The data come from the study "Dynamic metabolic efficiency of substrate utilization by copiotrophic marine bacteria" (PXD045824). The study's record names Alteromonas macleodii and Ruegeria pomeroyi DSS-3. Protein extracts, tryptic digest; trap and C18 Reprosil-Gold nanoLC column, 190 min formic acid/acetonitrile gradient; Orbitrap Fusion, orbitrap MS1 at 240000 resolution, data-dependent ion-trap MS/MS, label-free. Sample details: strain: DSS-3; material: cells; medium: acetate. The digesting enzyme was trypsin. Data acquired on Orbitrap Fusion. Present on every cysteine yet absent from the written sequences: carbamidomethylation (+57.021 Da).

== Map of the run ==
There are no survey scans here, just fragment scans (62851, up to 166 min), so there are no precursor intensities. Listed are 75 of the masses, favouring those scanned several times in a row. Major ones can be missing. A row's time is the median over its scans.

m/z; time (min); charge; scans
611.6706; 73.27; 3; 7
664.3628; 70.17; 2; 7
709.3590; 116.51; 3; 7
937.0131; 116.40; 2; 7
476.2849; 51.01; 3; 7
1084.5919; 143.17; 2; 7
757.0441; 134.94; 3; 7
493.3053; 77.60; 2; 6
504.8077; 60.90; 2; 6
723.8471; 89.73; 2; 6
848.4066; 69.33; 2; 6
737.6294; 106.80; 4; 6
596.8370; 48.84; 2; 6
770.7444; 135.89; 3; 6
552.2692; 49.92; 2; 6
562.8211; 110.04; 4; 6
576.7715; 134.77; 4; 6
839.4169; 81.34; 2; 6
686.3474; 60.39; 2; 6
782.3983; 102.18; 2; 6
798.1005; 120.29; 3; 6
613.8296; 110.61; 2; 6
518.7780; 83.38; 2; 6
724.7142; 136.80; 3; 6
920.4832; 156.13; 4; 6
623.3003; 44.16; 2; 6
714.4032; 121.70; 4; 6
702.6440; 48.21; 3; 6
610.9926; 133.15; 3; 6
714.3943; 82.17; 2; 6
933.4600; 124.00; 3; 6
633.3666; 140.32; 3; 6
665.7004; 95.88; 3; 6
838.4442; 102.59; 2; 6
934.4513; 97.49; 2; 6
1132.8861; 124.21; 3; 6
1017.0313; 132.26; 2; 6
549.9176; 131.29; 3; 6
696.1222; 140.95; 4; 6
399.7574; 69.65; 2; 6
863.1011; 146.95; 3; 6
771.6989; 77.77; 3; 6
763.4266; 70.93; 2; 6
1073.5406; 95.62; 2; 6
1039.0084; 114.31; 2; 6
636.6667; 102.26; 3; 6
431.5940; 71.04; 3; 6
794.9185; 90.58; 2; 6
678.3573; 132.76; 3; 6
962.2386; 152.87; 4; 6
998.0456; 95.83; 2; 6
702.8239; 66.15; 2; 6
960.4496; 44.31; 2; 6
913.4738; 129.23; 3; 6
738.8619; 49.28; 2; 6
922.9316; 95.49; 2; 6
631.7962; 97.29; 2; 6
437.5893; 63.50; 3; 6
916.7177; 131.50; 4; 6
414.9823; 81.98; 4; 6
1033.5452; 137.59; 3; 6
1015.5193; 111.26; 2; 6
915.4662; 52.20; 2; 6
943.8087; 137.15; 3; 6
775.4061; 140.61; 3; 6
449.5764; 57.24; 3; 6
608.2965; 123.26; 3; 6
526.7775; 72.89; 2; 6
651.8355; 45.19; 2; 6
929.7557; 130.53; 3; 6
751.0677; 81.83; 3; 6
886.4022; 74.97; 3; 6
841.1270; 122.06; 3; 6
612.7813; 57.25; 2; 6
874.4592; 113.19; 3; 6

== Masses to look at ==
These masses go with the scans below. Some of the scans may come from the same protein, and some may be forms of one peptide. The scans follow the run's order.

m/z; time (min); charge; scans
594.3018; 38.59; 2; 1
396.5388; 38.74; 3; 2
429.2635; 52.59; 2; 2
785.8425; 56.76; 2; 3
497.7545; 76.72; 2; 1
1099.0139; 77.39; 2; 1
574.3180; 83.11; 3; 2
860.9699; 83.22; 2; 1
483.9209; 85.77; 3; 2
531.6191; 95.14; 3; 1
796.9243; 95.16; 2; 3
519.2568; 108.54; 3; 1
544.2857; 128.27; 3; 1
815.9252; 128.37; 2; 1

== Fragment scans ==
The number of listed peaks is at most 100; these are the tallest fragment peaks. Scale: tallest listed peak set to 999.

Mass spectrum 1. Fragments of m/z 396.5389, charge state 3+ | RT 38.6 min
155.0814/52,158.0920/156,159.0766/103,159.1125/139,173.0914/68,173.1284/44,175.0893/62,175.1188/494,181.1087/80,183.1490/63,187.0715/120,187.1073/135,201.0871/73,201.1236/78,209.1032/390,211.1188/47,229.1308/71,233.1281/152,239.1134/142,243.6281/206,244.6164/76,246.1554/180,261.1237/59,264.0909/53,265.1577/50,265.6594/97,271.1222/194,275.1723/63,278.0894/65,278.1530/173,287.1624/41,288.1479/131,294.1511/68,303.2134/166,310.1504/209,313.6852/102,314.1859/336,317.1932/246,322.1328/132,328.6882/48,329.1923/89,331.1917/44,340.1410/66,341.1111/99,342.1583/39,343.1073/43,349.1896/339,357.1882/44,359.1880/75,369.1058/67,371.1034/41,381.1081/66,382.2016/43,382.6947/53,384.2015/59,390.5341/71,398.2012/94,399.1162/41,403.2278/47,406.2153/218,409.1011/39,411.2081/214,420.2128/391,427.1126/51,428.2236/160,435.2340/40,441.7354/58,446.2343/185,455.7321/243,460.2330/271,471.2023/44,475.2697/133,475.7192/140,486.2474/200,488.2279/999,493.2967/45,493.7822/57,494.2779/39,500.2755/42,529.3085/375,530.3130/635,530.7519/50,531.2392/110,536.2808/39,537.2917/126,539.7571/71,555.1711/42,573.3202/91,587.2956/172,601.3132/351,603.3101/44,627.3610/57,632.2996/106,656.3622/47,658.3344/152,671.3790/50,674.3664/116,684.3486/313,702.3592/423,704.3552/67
Potential peptides:
* MRAEITHAMK (secure)
Source protein: Enoyl-CoA hydratase/isomerase family protein (SPO1882, Q5LS86)
Ions assigned: b4 at 488.2279, b6 at 702.3592, b7++ at 420.2128, b5 at 601.3132, y3 at 349.1896, b6-H2O at 684.3486, a4 at 460.2330, b8++ at 455.7321, b7-H2O++ at 411.2081, int THA at 310.1504, y4++ at 243.6281, y4 at 486.2474, b2-NH3 at 271.1222, y2 at 278.1530, y5 at 587.2956, b2 at 288.1479, a6 at 674.3664, a5 at 573.3202, b4++ at 244.6164, b3 at 359.1880, precursor-H2O+++ at 390.5341, y5++ at 294.1511, int HAM at 340.1410, y2-NH3 at 261.1237, b4-NH3 at 471.2023, a3 at 331.1917, int RAE at 357.1882, b3-NH3 at 342.1583

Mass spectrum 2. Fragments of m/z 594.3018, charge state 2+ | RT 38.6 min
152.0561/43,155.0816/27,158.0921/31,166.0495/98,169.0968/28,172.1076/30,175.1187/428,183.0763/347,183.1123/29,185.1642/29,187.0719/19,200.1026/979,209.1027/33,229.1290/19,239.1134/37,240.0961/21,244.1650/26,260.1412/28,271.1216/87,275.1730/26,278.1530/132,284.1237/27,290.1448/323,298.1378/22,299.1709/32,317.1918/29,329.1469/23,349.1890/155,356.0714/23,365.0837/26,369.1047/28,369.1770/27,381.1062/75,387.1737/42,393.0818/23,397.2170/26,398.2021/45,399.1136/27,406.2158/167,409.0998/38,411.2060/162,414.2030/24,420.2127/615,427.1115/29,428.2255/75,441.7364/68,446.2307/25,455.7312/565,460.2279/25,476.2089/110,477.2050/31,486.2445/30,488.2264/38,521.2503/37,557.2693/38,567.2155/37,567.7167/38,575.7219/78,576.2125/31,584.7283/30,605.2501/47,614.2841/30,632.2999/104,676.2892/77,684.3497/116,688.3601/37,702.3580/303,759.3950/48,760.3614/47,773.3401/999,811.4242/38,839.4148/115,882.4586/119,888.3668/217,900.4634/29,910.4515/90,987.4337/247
Same neutral mass as scan 1, in a different charge state and at about the same time. Shared peaks include scan 1's b4, b6, b7++, b8++, y2, y3 and y4.
Potential peptides:
* MRAEITHAMK (secure)
Source protein: Enoyl-CoA hydratase/isomerase family protein (SPO1882, Q5LS86)
Ions assigned: b7++ at 420.2127, b8++ at 455.7312, b6 at 702.3580, b7-H2O++ at 411.2060, y3 at 349.1890, y2 at 278.1530, y8-H2O at 882.4586, b6-H2O at 684.3497, b7 at 839.4148, b8 at 910.4515, b2-NH3 at 271.1216, a7 at 811.4242, b4 at 488.2264, b9++ at 521.2503, y4 at 486.2445, y8 at 900.4634, y2-H2O at 260.1412
Probably mixed in: AQVDPAEADDR, charge 2, m/z 593.77; its peaks: y1 at 175.1187, b2 at 200.1026, y2 at 290.1448, b3 at 299.1709, y4 at 476.2089, y5 at 605.2501, y6 at 676.2892, y7 at 773.3401, y8 at 888.3668, y9 at 987.4337

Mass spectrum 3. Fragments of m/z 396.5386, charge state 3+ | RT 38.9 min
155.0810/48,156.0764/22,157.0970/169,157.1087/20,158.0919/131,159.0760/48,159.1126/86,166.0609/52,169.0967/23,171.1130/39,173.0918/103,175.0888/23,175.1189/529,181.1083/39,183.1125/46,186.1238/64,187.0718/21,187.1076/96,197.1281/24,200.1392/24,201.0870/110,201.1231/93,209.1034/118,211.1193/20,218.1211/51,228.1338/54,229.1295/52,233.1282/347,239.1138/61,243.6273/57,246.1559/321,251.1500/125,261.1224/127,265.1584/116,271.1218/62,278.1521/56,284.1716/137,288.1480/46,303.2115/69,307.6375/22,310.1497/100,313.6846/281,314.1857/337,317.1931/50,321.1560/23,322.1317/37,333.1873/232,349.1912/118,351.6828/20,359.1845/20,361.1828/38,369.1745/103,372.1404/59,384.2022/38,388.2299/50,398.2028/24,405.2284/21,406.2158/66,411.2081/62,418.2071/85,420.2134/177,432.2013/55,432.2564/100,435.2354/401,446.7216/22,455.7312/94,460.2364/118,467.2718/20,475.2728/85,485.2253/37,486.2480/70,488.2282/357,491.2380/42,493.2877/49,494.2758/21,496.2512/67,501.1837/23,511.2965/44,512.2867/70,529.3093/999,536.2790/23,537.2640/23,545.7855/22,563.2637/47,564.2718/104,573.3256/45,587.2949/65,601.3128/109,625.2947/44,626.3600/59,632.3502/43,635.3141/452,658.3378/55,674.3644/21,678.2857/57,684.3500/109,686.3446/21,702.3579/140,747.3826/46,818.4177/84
The same precursor as scan 1 and at about the same time. The peaks in common include that scan's b6, b7++, b8++, y2, y3, y4, y4++ and y5.
Potential peptides:
* MRAEITHAMK (secure)
Source protein: Enoyl-CoA hydratase/isomerase family protein (SPO1882, Q5LS86)
Ions assigned: b4 at 488.2282, b7++ at 420.2134, b6 at 702.3579, y2-NH3 at 261.1224, y3 at 349.1912, b6-H2O at 684.3500, b5 at 601.3128, b8++ at 455.7312, y4 at 486.2480, y5 at 587.2949, b7-H2O++ at 411.2081, b2-NH3 at 271.1218, y4++ at 243.6273, y2 at 278.1521, b2 at 288.1480, b8-H2O++ at 446.7216, a6 at 674.3644, b3 at 359.1845, b6++ at 351.6828

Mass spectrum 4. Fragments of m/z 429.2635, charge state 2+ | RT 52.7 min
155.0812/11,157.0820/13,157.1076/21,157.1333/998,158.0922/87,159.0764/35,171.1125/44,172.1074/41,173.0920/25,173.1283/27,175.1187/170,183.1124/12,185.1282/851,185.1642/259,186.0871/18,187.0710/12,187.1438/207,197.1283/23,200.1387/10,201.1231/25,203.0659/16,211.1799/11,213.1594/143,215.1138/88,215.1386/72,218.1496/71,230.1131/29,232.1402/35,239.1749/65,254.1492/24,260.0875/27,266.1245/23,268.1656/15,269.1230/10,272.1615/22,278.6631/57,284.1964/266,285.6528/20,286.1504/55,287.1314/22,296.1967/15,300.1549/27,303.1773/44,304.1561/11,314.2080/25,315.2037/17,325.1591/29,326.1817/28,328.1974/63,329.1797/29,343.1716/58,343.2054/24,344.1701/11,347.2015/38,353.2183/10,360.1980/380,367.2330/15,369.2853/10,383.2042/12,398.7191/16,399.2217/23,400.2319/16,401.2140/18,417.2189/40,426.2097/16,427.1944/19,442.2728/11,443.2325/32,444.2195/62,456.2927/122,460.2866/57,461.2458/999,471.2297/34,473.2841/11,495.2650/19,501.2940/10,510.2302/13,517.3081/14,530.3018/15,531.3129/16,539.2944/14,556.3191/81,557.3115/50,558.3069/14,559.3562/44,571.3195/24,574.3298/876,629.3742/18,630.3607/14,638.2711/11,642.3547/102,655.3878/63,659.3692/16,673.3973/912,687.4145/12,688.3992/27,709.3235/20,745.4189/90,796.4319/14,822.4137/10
Potential peptides:
* AIVLTGAGR (secure)
Source protein: Enoyl-CoA hydratase/isomerase family protein (SPO1882, Q5LS86)
Ions assigned: y5 at 461.2458, a2 at 157.1333, y7 at 673.3973, y6 at 574.3298, b2 at 185.1282, y4 at 360.1980, b3 at 284.1964, int IV-CO at 185.1642, int LT-CO at 187.1438, y1 at 175.1187, int IV at 213.1594, y2-NH3 at 215.1138, y1-NH3 at 158.0922, y6-H2O at 556.3191, int LT at 215.1386, y7-H2O at 655.3878, y7-H2O++ at 328.1974, y5-NH3 at 444.2195, y4-NH3 at 343.1716, y6-H2O++ at 278.6631, y3-NH3 at 286.1504, y3 at 303.1773, int TG at 159.0764, y2 at 232.1402, y5-H2O at 443.2325, int TGA at 230.1131, int VLT at 314.2080, int LTG-H2O at 254.1492, int LT-H2O at 197.1283, int LTG at 272.1615, y1-H2O at 157.1076, int GAG at 186.0871, int VLT-H2O at 296.1967
Probably mixed in: LSDGLHQAIEAK, charge 3, m/z 427.90; its peaks: b2 at 201.1231, y2 at 218.1496, y5 at 531.3129, y6 at 659.3692, y7 at 796.4319, b8 at 822.4137

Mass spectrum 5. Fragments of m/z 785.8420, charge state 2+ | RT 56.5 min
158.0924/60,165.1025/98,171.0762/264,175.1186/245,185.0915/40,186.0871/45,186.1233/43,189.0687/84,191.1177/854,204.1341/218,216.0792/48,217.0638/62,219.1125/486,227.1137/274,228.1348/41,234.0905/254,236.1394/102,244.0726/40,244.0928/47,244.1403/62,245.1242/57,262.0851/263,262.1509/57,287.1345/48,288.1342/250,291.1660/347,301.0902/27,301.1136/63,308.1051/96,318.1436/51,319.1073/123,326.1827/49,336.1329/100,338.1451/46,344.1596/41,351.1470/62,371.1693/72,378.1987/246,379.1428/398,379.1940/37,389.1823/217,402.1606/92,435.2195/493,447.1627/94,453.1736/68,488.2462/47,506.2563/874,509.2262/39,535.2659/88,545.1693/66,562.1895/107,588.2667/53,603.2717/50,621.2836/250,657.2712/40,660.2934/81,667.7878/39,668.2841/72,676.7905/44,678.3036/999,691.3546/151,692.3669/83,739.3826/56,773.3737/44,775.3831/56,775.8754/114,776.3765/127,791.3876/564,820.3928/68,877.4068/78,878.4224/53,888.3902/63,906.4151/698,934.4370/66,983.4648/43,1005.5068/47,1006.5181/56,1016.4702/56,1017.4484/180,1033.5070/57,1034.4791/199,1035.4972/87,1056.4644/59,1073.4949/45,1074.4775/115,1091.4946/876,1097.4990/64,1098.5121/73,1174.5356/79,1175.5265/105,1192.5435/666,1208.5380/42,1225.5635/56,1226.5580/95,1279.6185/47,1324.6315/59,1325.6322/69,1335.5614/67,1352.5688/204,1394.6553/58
Potential peptides:
* AFCTGQDLGDAGSSGK (secure)
Source protein: Enoyl-CoA hydratase/isomerase family protein (SPO1882, Q5LS86)
Ions assigned: y8 at 678.3036, y12 at 1091.4946, y6 at 506.2563, a2 at 191.1177, y10 at 906.4151, y13 at 1192.5435, y9 at 791.3876, y5 at 435.2195, b2 at 219.1125, b3 at 379.1428, y3 at 291.1660, int CT at 262.0851, int CT-CO at 234.0905, y7 at 621.2836, y4 at 378.1987, y2 at 204.1341, y14 at 1352.5688, y11 at 1034.4791, y11-NH3 at 1017.4484, int CTG at 319.1073, y12-NH3 at 1074.4775, y13-NH3 at 1175.5265, int FC at 308.1051, int CTGQ at 447.1627, int TGQD at 402.1606, y8-H2O at 660.2934, y13-H2O at 1174.5356, int GQD at 301.1136, a3 at 351.1470, int GQ-CO at 158.0924, y11-H2O at 1016.4702, y13-NH3++ at 588.2667, y7-H2O at 603.2717, int TGQ at 287.1345, y6-H2O at 488.2462, int QD at 244.0928, int GQ at 186.0871, y14++ at 676.7905, y9-H2O at 773.3737, y2-H2O at 186.1233, int CT-H2O at 244.0726, y14-H2O++ at 667.7878, y11-NH3++ at 509.2262
Probably mixed in: SRVQNYEGVCISR, charge 2, m/z 784.38; its peaks: y1 at 175.1186, b2 at 244.1403, y2 at 262.1509, y4 at 535.2659, y6 at 691.3546, y7 at 820.3928, b8 at 934.4370, y8 at 983.4648, b9 at 1033.5070, y9 at 1097.4990, y10 at 1225.5635, y11 at 1324.6315

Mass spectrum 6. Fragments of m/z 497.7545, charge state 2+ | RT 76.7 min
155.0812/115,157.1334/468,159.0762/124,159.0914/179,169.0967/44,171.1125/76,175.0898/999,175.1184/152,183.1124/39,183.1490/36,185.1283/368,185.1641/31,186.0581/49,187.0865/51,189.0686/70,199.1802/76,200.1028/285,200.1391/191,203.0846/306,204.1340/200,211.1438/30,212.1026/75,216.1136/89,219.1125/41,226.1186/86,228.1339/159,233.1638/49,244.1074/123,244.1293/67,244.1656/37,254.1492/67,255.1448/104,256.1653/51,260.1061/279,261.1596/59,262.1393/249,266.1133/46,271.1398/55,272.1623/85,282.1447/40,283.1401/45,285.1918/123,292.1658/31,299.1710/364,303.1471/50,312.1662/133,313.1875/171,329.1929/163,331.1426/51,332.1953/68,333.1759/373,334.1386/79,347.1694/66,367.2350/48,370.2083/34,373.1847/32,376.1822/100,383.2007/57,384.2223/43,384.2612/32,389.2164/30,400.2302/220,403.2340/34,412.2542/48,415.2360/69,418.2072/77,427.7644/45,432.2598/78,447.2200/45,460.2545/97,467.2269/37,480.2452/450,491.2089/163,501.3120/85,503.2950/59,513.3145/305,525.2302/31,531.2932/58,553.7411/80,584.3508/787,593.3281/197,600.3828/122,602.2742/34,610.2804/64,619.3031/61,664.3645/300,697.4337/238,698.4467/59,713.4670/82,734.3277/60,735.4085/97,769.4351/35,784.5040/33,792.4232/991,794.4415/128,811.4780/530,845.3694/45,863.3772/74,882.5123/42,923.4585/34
Potential peptides:
* AMGAALFADK (secure)
Source protein: Enoyl-CoA hydratase/isomerase family protein (SPO1882, Q5LS86)
Ions assigned: a2 at 175.0898, y8 at 792.4232, y4 at 480.2452, y3 at 333.1759, b2 at 203.0846, y6 at 664.3645, int GAA at 200.1028, b3 at 260.1061, y2 at 262.1393, y5 at 593.3281, int GAAL at 313.1875, y7 at 735.4085, int FAD at 334.1386, int ALF at 332.1953, y2-H2O at 244.1293, b4 at 331.1426, int AAL at 256.1653, a4 at 303.1471, int LFAD at 447.2200, y9 at 923.4585, int AALF at 403.2340
Probably mixed in: ALNIALAGPR, charge 2, m/z 498.30; its peaks: y1 at 175.1184, b2 at 185.1283, b3 at 299.1710, y3 at 329.1929, y4 at 400.2302, b4 at 412.2542, y5 at 513.3145, y6 at 584.3508, y7 at 697.4337, y8 at 811.4780

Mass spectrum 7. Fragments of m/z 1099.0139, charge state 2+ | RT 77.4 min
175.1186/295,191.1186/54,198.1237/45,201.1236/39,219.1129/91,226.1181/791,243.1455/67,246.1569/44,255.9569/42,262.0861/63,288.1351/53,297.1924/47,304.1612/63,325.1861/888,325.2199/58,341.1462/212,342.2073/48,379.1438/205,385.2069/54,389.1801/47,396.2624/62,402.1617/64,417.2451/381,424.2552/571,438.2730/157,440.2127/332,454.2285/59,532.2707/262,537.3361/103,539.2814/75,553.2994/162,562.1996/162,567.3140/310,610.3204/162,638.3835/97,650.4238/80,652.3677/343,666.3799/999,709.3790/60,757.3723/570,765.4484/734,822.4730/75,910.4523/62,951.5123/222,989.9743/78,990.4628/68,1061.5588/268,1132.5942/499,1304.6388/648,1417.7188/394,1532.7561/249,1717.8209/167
Compared with scan 5, the neutral mass is about 626.34 Da heavier. Shared peaks include that scan's b2 and b3. Moved by the same mass: scan 5's y5 to 1061.5588 (y10 here), y6 to 1132.5942 (y11 here), y8 to 1304.6388 (y13 here), y9 to 1417.7188 (y14 here), y10 to 1532.7561 (y15 here).
Potential peptides:
* AFCTGQDLGDAGSSGKIDLER (secure)
Source protein: Enoyl-CoA hydratase/isomerase family protein (SPO1882, Q5LS86)
Ions assigned: y13 at 1304.6388, y11 at 1132.5942, y14 at 1417.7188, y3 at 417.2451, y1 at 175.1186, y10 at 1061.5588, y4 at 532.2707, y15 at 1532.7561, b3 at 379.1438, y17 at 1717.8209, b2 at 219.1129, int TGQD at 402.1617, y2 at 304.1612, a2 at 191.1186

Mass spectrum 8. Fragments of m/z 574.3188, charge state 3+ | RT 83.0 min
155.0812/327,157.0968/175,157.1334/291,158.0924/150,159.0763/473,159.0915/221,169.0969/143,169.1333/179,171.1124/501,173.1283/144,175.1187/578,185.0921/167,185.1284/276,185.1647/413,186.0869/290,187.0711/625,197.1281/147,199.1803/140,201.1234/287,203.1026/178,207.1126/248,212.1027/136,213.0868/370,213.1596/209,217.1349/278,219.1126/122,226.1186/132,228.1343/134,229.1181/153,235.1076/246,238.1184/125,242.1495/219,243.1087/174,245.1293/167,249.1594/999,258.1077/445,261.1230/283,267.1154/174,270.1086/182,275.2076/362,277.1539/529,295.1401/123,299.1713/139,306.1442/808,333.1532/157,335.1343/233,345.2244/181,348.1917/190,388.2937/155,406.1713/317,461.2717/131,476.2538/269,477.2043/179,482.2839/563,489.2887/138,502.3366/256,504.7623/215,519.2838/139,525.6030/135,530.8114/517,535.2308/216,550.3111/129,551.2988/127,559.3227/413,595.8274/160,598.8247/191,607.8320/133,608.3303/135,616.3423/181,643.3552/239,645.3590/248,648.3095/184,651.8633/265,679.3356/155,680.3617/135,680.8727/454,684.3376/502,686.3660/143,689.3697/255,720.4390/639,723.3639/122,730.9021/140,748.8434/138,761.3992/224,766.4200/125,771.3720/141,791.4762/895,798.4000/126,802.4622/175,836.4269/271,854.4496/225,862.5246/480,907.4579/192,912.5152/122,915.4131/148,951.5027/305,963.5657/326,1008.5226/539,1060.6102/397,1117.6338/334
Potential peptides:
* AAYLANGPTAAFANIKK (secure)
Source protein: Enoyl-CoA hydratase/isomerase family protein (SPO1882, Q5LS86)
Ions assigned: y7 at 791.4762, b3 at 306.1442, y6 at 720.4390, y9++ at 482.2839, y10++ at 530.8114, y8 at 862.5246, y11++ at 559.3227, y10 at 1060.6102, y2 at 275.2076, y11 at 1117.6338, y9 at 963.5657, y13++ at 651.8633, y4 at 502.3366, y13-NH3++ at 643.3552, int AYL at 348.1917, y12++ at 616.3423, int ANG at 243.1087, int FAN at 333.1532, y3 at 388.2937, int LAN at 299.1713, y12-NH3++ M+1 at 608.3303, y12-NH3++ at 607.8320, y11-H2O++ at 550.3111

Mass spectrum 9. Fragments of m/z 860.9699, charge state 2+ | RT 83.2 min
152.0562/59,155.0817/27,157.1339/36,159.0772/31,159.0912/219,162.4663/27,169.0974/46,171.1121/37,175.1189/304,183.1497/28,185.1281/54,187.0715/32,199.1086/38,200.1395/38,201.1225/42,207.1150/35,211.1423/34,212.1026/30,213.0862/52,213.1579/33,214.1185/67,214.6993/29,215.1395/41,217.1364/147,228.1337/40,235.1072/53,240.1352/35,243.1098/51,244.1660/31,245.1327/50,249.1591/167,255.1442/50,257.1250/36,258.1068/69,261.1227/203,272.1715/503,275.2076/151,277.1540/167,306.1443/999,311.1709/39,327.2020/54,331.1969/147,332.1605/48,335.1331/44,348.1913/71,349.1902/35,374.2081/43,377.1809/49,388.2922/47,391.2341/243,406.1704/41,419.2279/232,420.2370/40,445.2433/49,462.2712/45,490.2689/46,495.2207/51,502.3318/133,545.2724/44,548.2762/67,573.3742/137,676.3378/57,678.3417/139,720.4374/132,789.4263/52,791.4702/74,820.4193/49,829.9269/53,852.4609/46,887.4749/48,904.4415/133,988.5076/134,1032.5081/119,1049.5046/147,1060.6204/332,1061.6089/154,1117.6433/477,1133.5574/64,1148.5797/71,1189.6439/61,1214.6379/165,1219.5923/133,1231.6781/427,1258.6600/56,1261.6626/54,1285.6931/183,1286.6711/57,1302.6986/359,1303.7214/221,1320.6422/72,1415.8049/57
The same neutral mass as scan 8, in a different charge state and at about the same time. Shared peaks include that scan's b3, y2, y3, y4, y6, y7, y10 and y11.
Potential peptides:
* AAYLANGPTAAFANIKK (secure)
Source protein: Enoyl-CoA hydratase/isomerase family protein (SPO1882, Q5LS86)
Ions assigned: b3 at 306.1443, y11 at 1117.6433, y12 at 1231.6781, y13 at 1302.6986, y10 at 1060.6204, a4 at 391.2341, b4 at 419.2279, y13-NH3 at 1285.6931, int YL-CO at 249.1591, int YL at 277.1540, y12-NH3 at 1214.6379, y2 at 275.2076, y5 at 573.3742, b13 at 1219.5923, y4 at 502.3318, y6 at 720.4374, y7 at 791.4702, b12 at 1148.5797, int AYL at 348.1913, y14 at 1415.8049, int LA at 185.1281, int AY at 235.1072, int ANG at 243.1098, y3 at 388.2922, b5 at 490.2689, precursor-NH3++ at 852.4609, a5 at 462.2712, int NI at 228.1337, int NI-CO at 200.1395, int PT at 199.1086, int PT-CO at 171.1121, int LA-CO at 157.1339, int GP at 155.0817

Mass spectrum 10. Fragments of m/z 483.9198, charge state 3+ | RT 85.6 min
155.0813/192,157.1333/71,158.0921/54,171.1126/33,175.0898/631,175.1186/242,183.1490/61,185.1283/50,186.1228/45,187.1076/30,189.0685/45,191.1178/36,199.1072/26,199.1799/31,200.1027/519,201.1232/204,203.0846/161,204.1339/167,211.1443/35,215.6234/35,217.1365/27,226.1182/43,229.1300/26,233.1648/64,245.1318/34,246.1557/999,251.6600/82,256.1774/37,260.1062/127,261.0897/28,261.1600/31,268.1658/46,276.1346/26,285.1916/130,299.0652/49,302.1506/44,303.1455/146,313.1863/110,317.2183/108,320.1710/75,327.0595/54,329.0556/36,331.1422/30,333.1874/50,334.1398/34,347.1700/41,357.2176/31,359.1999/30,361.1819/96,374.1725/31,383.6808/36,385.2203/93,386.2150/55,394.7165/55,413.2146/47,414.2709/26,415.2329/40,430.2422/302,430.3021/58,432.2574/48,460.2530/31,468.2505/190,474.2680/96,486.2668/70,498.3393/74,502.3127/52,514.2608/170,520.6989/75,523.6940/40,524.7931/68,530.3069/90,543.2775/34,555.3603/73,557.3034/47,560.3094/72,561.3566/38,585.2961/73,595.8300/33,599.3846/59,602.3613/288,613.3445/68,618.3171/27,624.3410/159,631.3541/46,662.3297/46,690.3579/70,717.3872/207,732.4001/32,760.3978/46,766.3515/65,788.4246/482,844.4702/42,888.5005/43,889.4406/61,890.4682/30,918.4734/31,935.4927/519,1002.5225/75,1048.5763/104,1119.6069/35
Relative to scan 6, this peptide measures about 455.24 Da heavier. Shared peaks include scan 6's b2, b3 and b4. Moved by the same mass: that scan's y2 to 717.3872 (y6 here), y3 to 788.4246 (y7 here), y4 to 935.4927 (y8 here), y5 to 1048.5763 (y9 here), y6 to 1119.6069 (y10 here).
Potential peptides:
* AMGAALFADKIDAR (secure)
Source protein: Enoyl-CoA hydratase/isomerase family protein (SPO1882, Q5LS86)
Ions assigned: y2 at 246.1557, a2 at 175.0898, int GAA at 200.1027, y8 at 935.4927, y7 at 788.4246, y5 at 602.3613, y1 at 175.1186, y6 at 717.3872, y8++ at 468.2505, b2 at 203.0846, y12++ at 624.3410, a4 at 303.1455, b3 at 260.1062, int GAAL at 313.1863, y9 at 1048.5763, y4 at 474.2680, y3 at 361.1819, y10++ at 560.3094, int AL-CO at 157.1333, y9++ at 524.7931, int LF-CO at 233.1648, y7++ at 394.7165, y1-NH3 at 158.0921, int AL at 185.1283, b7 at 662.3297, int MG at 189.0685, y10 at 1119.6069, int FAD at 334.1398, y11++ at 595.8300, int LF at 261.1600, y8-NH3 at 918.4734, b4 at 331.1422, y6++ at 359.1999, y2-NH3 at 229.1300

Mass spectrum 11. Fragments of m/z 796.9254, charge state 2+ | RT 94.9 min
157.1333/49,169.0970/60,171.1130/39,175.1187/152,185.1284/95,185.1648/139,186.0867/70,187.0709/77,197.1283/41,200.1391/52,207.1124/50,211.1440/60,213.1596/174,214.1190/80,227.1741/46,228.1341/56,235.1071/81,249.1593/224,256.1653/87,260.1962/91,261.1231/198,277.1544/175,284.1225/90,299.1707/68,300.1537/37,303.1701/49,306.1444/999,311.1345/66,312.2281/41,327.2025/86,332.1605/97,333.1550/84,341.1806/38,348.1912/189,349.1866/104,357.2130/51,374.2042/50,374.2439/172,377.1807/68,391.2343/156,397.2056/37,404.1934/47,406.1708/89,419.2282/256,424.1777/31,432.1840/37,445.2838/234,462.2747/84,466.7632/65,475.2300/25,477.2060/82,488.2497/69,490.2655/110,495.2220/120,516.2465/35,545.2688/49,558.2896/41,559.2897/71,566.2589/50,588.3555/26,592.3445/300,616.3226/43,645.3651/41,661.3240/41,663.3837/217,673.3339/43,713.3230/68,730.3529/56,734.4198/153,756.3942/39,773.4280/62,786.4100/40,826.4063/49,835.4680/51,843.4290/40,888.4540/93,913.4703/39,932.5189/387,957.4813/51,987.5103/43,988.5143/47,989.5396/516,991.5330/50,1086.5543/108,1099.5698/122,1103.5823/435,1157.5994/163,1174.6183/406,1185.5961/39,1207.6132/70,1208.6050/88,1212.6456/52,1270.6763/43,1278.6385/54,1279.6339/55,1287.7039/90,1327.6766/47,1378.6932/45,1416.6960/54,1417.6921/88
Relative to scan 9, this peptide measures about 128.09 Da lighter. Shared peaks include scan 9's b3, b4 and b5. Shifted by that mass: that scan's y3 to 260.1962 (y2 here), y6 to 592.3445 (y5 here), y7 to 663.3837 (y6 here), y10 to 932.5189 (y9 here), y11 to 989.5396 (y10 here).
Potential peptides:
* AAYLANGPTAAFANIK (secure)
Source protein: Enoyl-CoA hydratase/isomerase family protein (SPO1882, Q5LS86)
Ions assigned: b3 at 306.1444, y10 at 989.5396, y11 at 1103.5823, y12 at 1174.6183, y9 at 932.5189, y5 at 592.3445, b4 at 419.2282, int YL-CO at 249.1593, y6 at 663.3837, int AYL at 348.1912, int YL at 277.1544, y12-NH3 at 1157.5994, a4 at 391.2343, y7 at 734.4198, b5 at 490.2655, y11-NH3 at 1086.5543, int LA at 185.1284, y2 at 260.1962, y13 at 1287.7039, int FAN at 333.1550, int AY at 235.1071, int PTAAFA at 559.2897, int AN at 186.0867, int PTAAF at 488.2497, int LAN at 299.1707, y9++ at 466.7632, int NI at 228.1341, int NI-CO at 200.1391, y8 at 835.4680, y3-NH3 at 357.2130, int AY-CO at 207.1124, int LA-CO at 157.1333, int AFAN at 404.1934, y13-NH3 at 1270.6763, b7 at 661.3240, int PTAA at 341.1806

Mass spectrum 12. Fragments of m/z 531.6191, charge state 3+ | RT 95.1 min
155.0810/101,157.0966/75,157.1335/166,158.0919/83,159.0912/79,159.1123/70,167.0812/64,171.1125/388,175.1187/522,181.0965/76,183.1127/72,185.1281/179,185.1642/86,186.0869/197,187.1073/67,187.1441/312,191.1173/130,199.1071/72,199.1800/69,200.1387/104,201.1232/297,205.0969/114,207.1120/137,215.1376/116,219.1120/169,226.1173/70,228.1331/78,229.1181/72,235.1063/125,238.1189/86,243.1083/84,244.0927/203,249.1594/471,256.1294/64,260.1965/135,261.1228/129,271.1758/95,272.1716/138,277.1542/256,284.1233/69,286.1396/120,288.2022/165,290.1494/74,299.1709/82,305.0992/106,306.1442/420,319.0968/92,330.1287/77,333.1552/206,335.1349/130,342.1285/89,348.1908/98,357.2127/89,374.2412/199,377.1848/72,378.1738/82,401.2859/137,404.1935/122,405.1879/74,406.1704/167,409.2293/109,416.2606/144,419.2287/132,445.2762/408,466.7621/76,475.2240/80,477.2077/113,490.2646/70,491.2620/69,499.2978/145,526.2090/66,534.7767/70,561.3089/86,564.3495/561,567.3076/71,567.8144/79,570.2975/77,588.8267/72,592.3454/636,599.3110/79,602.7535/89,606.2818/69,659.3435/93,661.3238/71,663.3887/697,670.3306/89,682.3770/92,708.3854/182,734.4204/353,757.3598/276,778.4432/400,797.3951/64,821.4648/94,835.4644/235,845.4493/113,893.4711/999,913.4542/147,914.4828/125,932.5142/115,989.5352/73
The same neutral mass as scan 11, in a different charge state and at about the same time. Shared peaks include scan 11's y2, y5, y6, y7, y8, y9, y9++ and y10.
Potential peptides:
* AAYLANGPTAAFANIK (secure)
Source protein: Enoyl-CoA hydratase/isomerase family protein (SPO1882, Q5LS86)
Ions assigned: y6 at 663.3887, y5 at 592.3454, b3 at 306.1442, y4 at 445.2762, y7 at 734.4204, y8 at 835.4644, int FAN at 333.1552, y3 at 374.2412, y2 at 260.1965, b4 at 419.2287, int AFAN at 404.1935, y9 at 932.5142, y8-H2O++ at 409.2293, int AYL at 348.1908, y3-NH3 at 357.2127, int GPT-H2O at 238.1189, int ANG at 243.1083, int LAN at 299.1709, y9++ at 466.7621, int AAF at 290.1494, y10 at 989.5352, b7 at 661.3238, b5 at 490.2646, int GPT at 256.1294
Probably mixed in: GIDDVYLLR, charge 2, m/z 532.29; its peaks: b2 at 171.1125, y1 at 175.1187, b3 at 286.1396, y2 at 288.2022, y3 at 401.2859, y4 at 564.3495, y6 at 778.4432, y7 at 893.4711

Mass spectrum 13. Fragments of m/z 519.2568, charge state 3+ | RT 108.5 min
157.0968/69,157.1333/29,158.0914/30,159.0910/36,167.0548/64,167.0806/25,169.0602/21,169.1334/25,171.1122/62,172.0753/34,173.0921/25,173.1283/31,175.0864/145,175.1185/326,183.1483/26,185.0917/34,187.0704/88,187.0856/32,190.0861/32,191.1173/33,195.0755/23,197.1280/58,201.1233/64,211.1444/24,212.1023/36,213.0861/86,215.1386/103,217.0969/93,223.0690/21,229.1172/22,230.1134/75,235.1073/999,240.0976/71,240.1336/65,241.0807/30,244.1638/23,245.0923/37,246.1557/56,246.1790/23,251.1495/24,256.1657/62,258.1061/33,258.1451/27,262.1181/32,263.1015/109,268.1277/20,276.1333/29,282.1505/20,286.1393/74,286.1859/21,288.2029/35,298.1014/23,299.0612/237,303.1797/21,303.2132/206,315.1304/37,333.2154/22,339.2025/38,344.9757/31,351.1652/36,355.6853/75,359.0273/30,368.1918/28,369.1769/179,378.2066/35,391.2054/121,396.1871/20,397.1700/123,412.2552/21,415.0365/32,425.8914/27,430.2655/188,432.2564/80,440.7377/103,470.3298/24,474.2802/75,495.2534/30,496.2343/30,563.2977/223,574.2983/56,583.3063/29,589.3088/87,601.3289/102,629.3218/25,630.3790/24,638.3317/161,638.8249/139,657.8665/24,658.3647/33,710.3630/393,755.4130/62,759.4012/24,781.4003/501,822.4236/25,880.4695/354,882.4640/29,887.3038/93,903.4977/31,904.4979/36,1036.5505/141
Potential peptides:
* DFQEGVVAFMEKR (secure)
Source protein: Enoyl-CoA hydratase/isomerase family protein (SPO1882, Q5LS86)
Ions assigned: a2 at 235.1073, y6 at 781.4003, y5 at 710.3630, y7 at 880.4695, y1 at 175.1185, y4 at 563.2977, y2 at 303.2132, y11-H2O++ at 638.3317, y9 at 1036.5505, y11-NH3++ at 638.8249, y6++ at 391.2054, b2 at 263.1015, y7++ at 440.7377, int EG at 187.0704, y3 at 432.2564, int QE-CO at 230.1134, y5++ at 355.6853, int EGV at 286.1393, int QE-H2O at 240.0976, int GV at 157.0968, int EK-H2O at 240.1336, int VA at 171.1122, int GVV at 256.1657, y10-H2O++ at 574.2983, b2-H2O at 245.0923, int QEG at 315.1304, int QE at 258.1061, y1-NH3 at 158.0914, y10++ at 583.3063, int FQ at 276.1333, int EK at 258.1451, y2-NH3 at 286.1859, int EG-H2O at 169.0602, int EGV-H2O at 268.1277, y4++ at 282.1505

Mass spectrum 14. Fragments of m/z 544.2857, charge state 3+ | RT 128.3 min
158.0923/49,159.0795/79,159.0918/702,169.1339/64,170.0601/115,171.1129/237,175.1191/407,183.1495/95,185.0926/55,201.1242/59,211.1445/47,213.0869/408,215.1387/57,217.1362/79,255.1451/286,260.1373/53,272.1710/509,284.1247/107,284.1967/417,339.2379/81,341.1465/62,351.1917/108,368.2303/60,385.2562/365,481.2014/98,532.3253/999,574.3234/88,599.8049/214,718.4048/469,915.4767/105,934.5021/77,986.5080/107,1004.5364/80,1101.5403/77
Potential peptides:
* IGLMPDAGGTWFLPR (secure)
Source protein: Enoyl-CoA hydratase/isomerase family protein (SPO1882, Q5LS86)
Ions assigned: y4 at 532.3253, W immonium at 159.0918, y2 at 272.1710, y5 at 718.4048, b3 at 284.1967, int PD at 213.0869, y1 at 175.1191, y3 at 385.2562, y2-NH3 at 255.1451, b2 at 171.1129, y11-H2O++ at 599.8049, y5-NH3++ at 351.1917, int PDA at 284.1247, y8-H2O at 915.4767, int LP-CO at 183.1495, y9 at 1004.5364, y10-H2O at 1101.5403, int PDAG at 341.1465, y3-NH3 at 368.2303, int PD-CO at 185.0926, y1-NH3 at 158.0923, int LP at 211.1445

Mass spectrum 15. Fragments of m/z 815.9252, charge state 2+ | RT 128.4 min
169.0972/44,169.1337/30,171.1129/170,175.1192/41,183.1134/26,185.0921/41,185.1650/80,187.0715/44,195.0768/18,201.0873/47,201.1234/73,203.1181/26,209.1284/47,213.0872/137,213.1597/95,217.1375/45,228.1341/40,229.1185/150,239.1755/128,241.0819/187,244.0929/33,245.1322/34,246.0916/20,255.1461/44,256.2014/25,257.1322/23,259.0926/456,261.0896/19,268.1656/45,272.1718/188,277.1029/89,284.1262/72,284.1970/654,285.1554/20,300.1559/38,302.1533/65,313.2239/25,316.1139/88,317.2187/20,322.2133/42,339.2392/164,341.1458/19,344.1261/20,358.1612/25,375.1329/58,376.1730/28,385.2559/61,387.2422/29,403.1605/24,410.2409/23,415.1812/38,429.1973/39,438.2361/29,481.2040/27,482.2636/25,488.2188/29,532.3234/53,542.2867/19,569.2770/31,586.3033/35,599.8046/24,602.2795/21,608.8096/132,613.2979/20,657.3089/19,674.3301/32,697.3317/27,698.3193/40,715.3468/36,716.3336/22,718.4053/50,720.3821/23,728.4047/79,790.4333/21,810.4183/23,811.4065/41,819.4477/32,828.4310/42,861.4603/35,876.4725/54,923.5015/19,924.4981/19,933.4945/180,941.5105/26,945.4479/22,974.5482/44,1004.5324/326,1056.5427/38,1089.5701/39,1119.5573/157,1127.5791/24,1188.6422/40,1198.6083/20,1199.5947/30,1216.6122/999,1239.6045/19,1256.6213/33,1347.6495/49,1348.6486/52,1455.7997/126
The same neutral mass as scan 14, at another charge and at about the same time. Shared peaks include that scan's b2, b3, y1, y2, y3, y4, y5 and y9.
Potential peptides:
* IGLMPDAGGTWFLPR (secure)
Source protein: Enoyl-CoA hydratase/isomerase family protein (SPO1882, Q5LS86)
Ions assigned: y11 at 1216.6122, b3 at 284.1970, y9 at 1004.5324, y2 at 272.1718, y8 at 933.4945, b2 at 171.1129, y10 at 1119.5573, int PD at 213.0872, y11++ at 608.8096, int PDA at 284.1262, int GLM at 302.1533, y3 at 385.2559, y7 at 876.4725, y4 at 532.3234, y12 M+1 at 1348.6486, y5 at 718.4053, y12 at 1347.6495, int LM-CO at 217.1375, int DA at 187.0715, y2-NH3 at 255.1461, int PD-CO at 185.0921, y1 at 175.1192, int LM at 245.1322, int DAG at 244.0929, y6 at 819.4477, y12++ at 674.3301, y11-NH3 at 1199.5947, a3 at 256.2014, y11-H2O++ at 599.8046, int MPD at 344.1261, y11-H2O at 1198.6083, int PDAG at 341.1458
Probably mixed in: GLGLNMELLDAEVEE, charge 2, m/z 816.39; its peaks: b3 at 228.1341, y2 at 277.1029, y3 at 376.1730, b6 at 586.3033, b7 at 715.3468, b8 at 828.4310, b9 at 941.5105, b10 at 1056.5427, b11 at 1127.5791, b12 at 1256.6213

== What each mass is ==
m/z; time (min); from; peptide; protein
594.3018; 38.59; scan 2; MRAEITHAMK; Enoyl-CoA hydratase/isomerase family protein (Q5LS86)
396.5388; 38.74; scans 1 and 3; MRAEITHAMK; Enoyl-CoA hydratase/isomerase family protein (Q5LS86)
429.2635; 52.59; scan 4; AIVLTGAGR; Enoyl-CoA hydratase/isomerase family protein (Q5LS86)
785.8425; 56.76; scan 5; AFCTGQDLGDAGSSGK; Enoyl-CoA hydratase/isomerase family protein (Q5LS86)
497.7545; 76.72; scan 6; AMGAALFADK; Enoyl-CoA hydratase/isomerase family protein (Q5LS86)
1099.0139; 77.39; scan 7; AFCTGQDLGDAGSSGKIDLER; Enoyl-CoA hydratase/isomerase family protein (Q5LS86)
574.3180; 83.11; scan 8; AAYLANGPTAAFANIKK; Enoyl-CoA hydratase/isomerase family protein (Q5LS86)
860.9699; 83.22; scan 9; AAYLANGPTAAFANIKK; Enoyl-CoA hydratase/isomerase family protein (Q5LS86)
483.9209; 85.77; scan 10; AMGAALFADKIDAR; Enoyl-CoA hydratase/isomerase family protein (Q5LS86)
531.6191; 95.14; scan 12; AAYLANGPTAAFANIK; Enoyl-CoA hydratase/isomerase family protein (Q5LS86)
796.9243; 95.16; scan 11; AAYLANGPTAAFANIK; Enoyl-CoA hydratase/isomerase family protein (Q5LS86)
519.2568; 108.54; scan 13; DFQEGVVAFMEKR; Enoyl-CoA hydratase/isomerase family protein (Q5LS86)
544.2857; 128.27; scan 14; IGLMPDAGGTWFLPR; Enoyl-CoA hydratase/isomerase family protein (Q5LS86)
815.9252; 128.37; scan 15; IGLMPDAGGTWFLPR; Enoyl-CoA hydratase/isomerase family protein (Q5LS86)

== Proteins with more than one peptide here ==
- Scans 1, 2, 3, 4, 5, 6, 7, 8, 9, 10, 11, 12, 13, 14 and 15: 10 peptides of Enoyl-CoA hydratase/isomerase family protein (SPO1882, Q5LS86). These scans cover residues 32-41, 49-78, 135-149, 156-169, 194-210 and 239-251 of its 258 residues.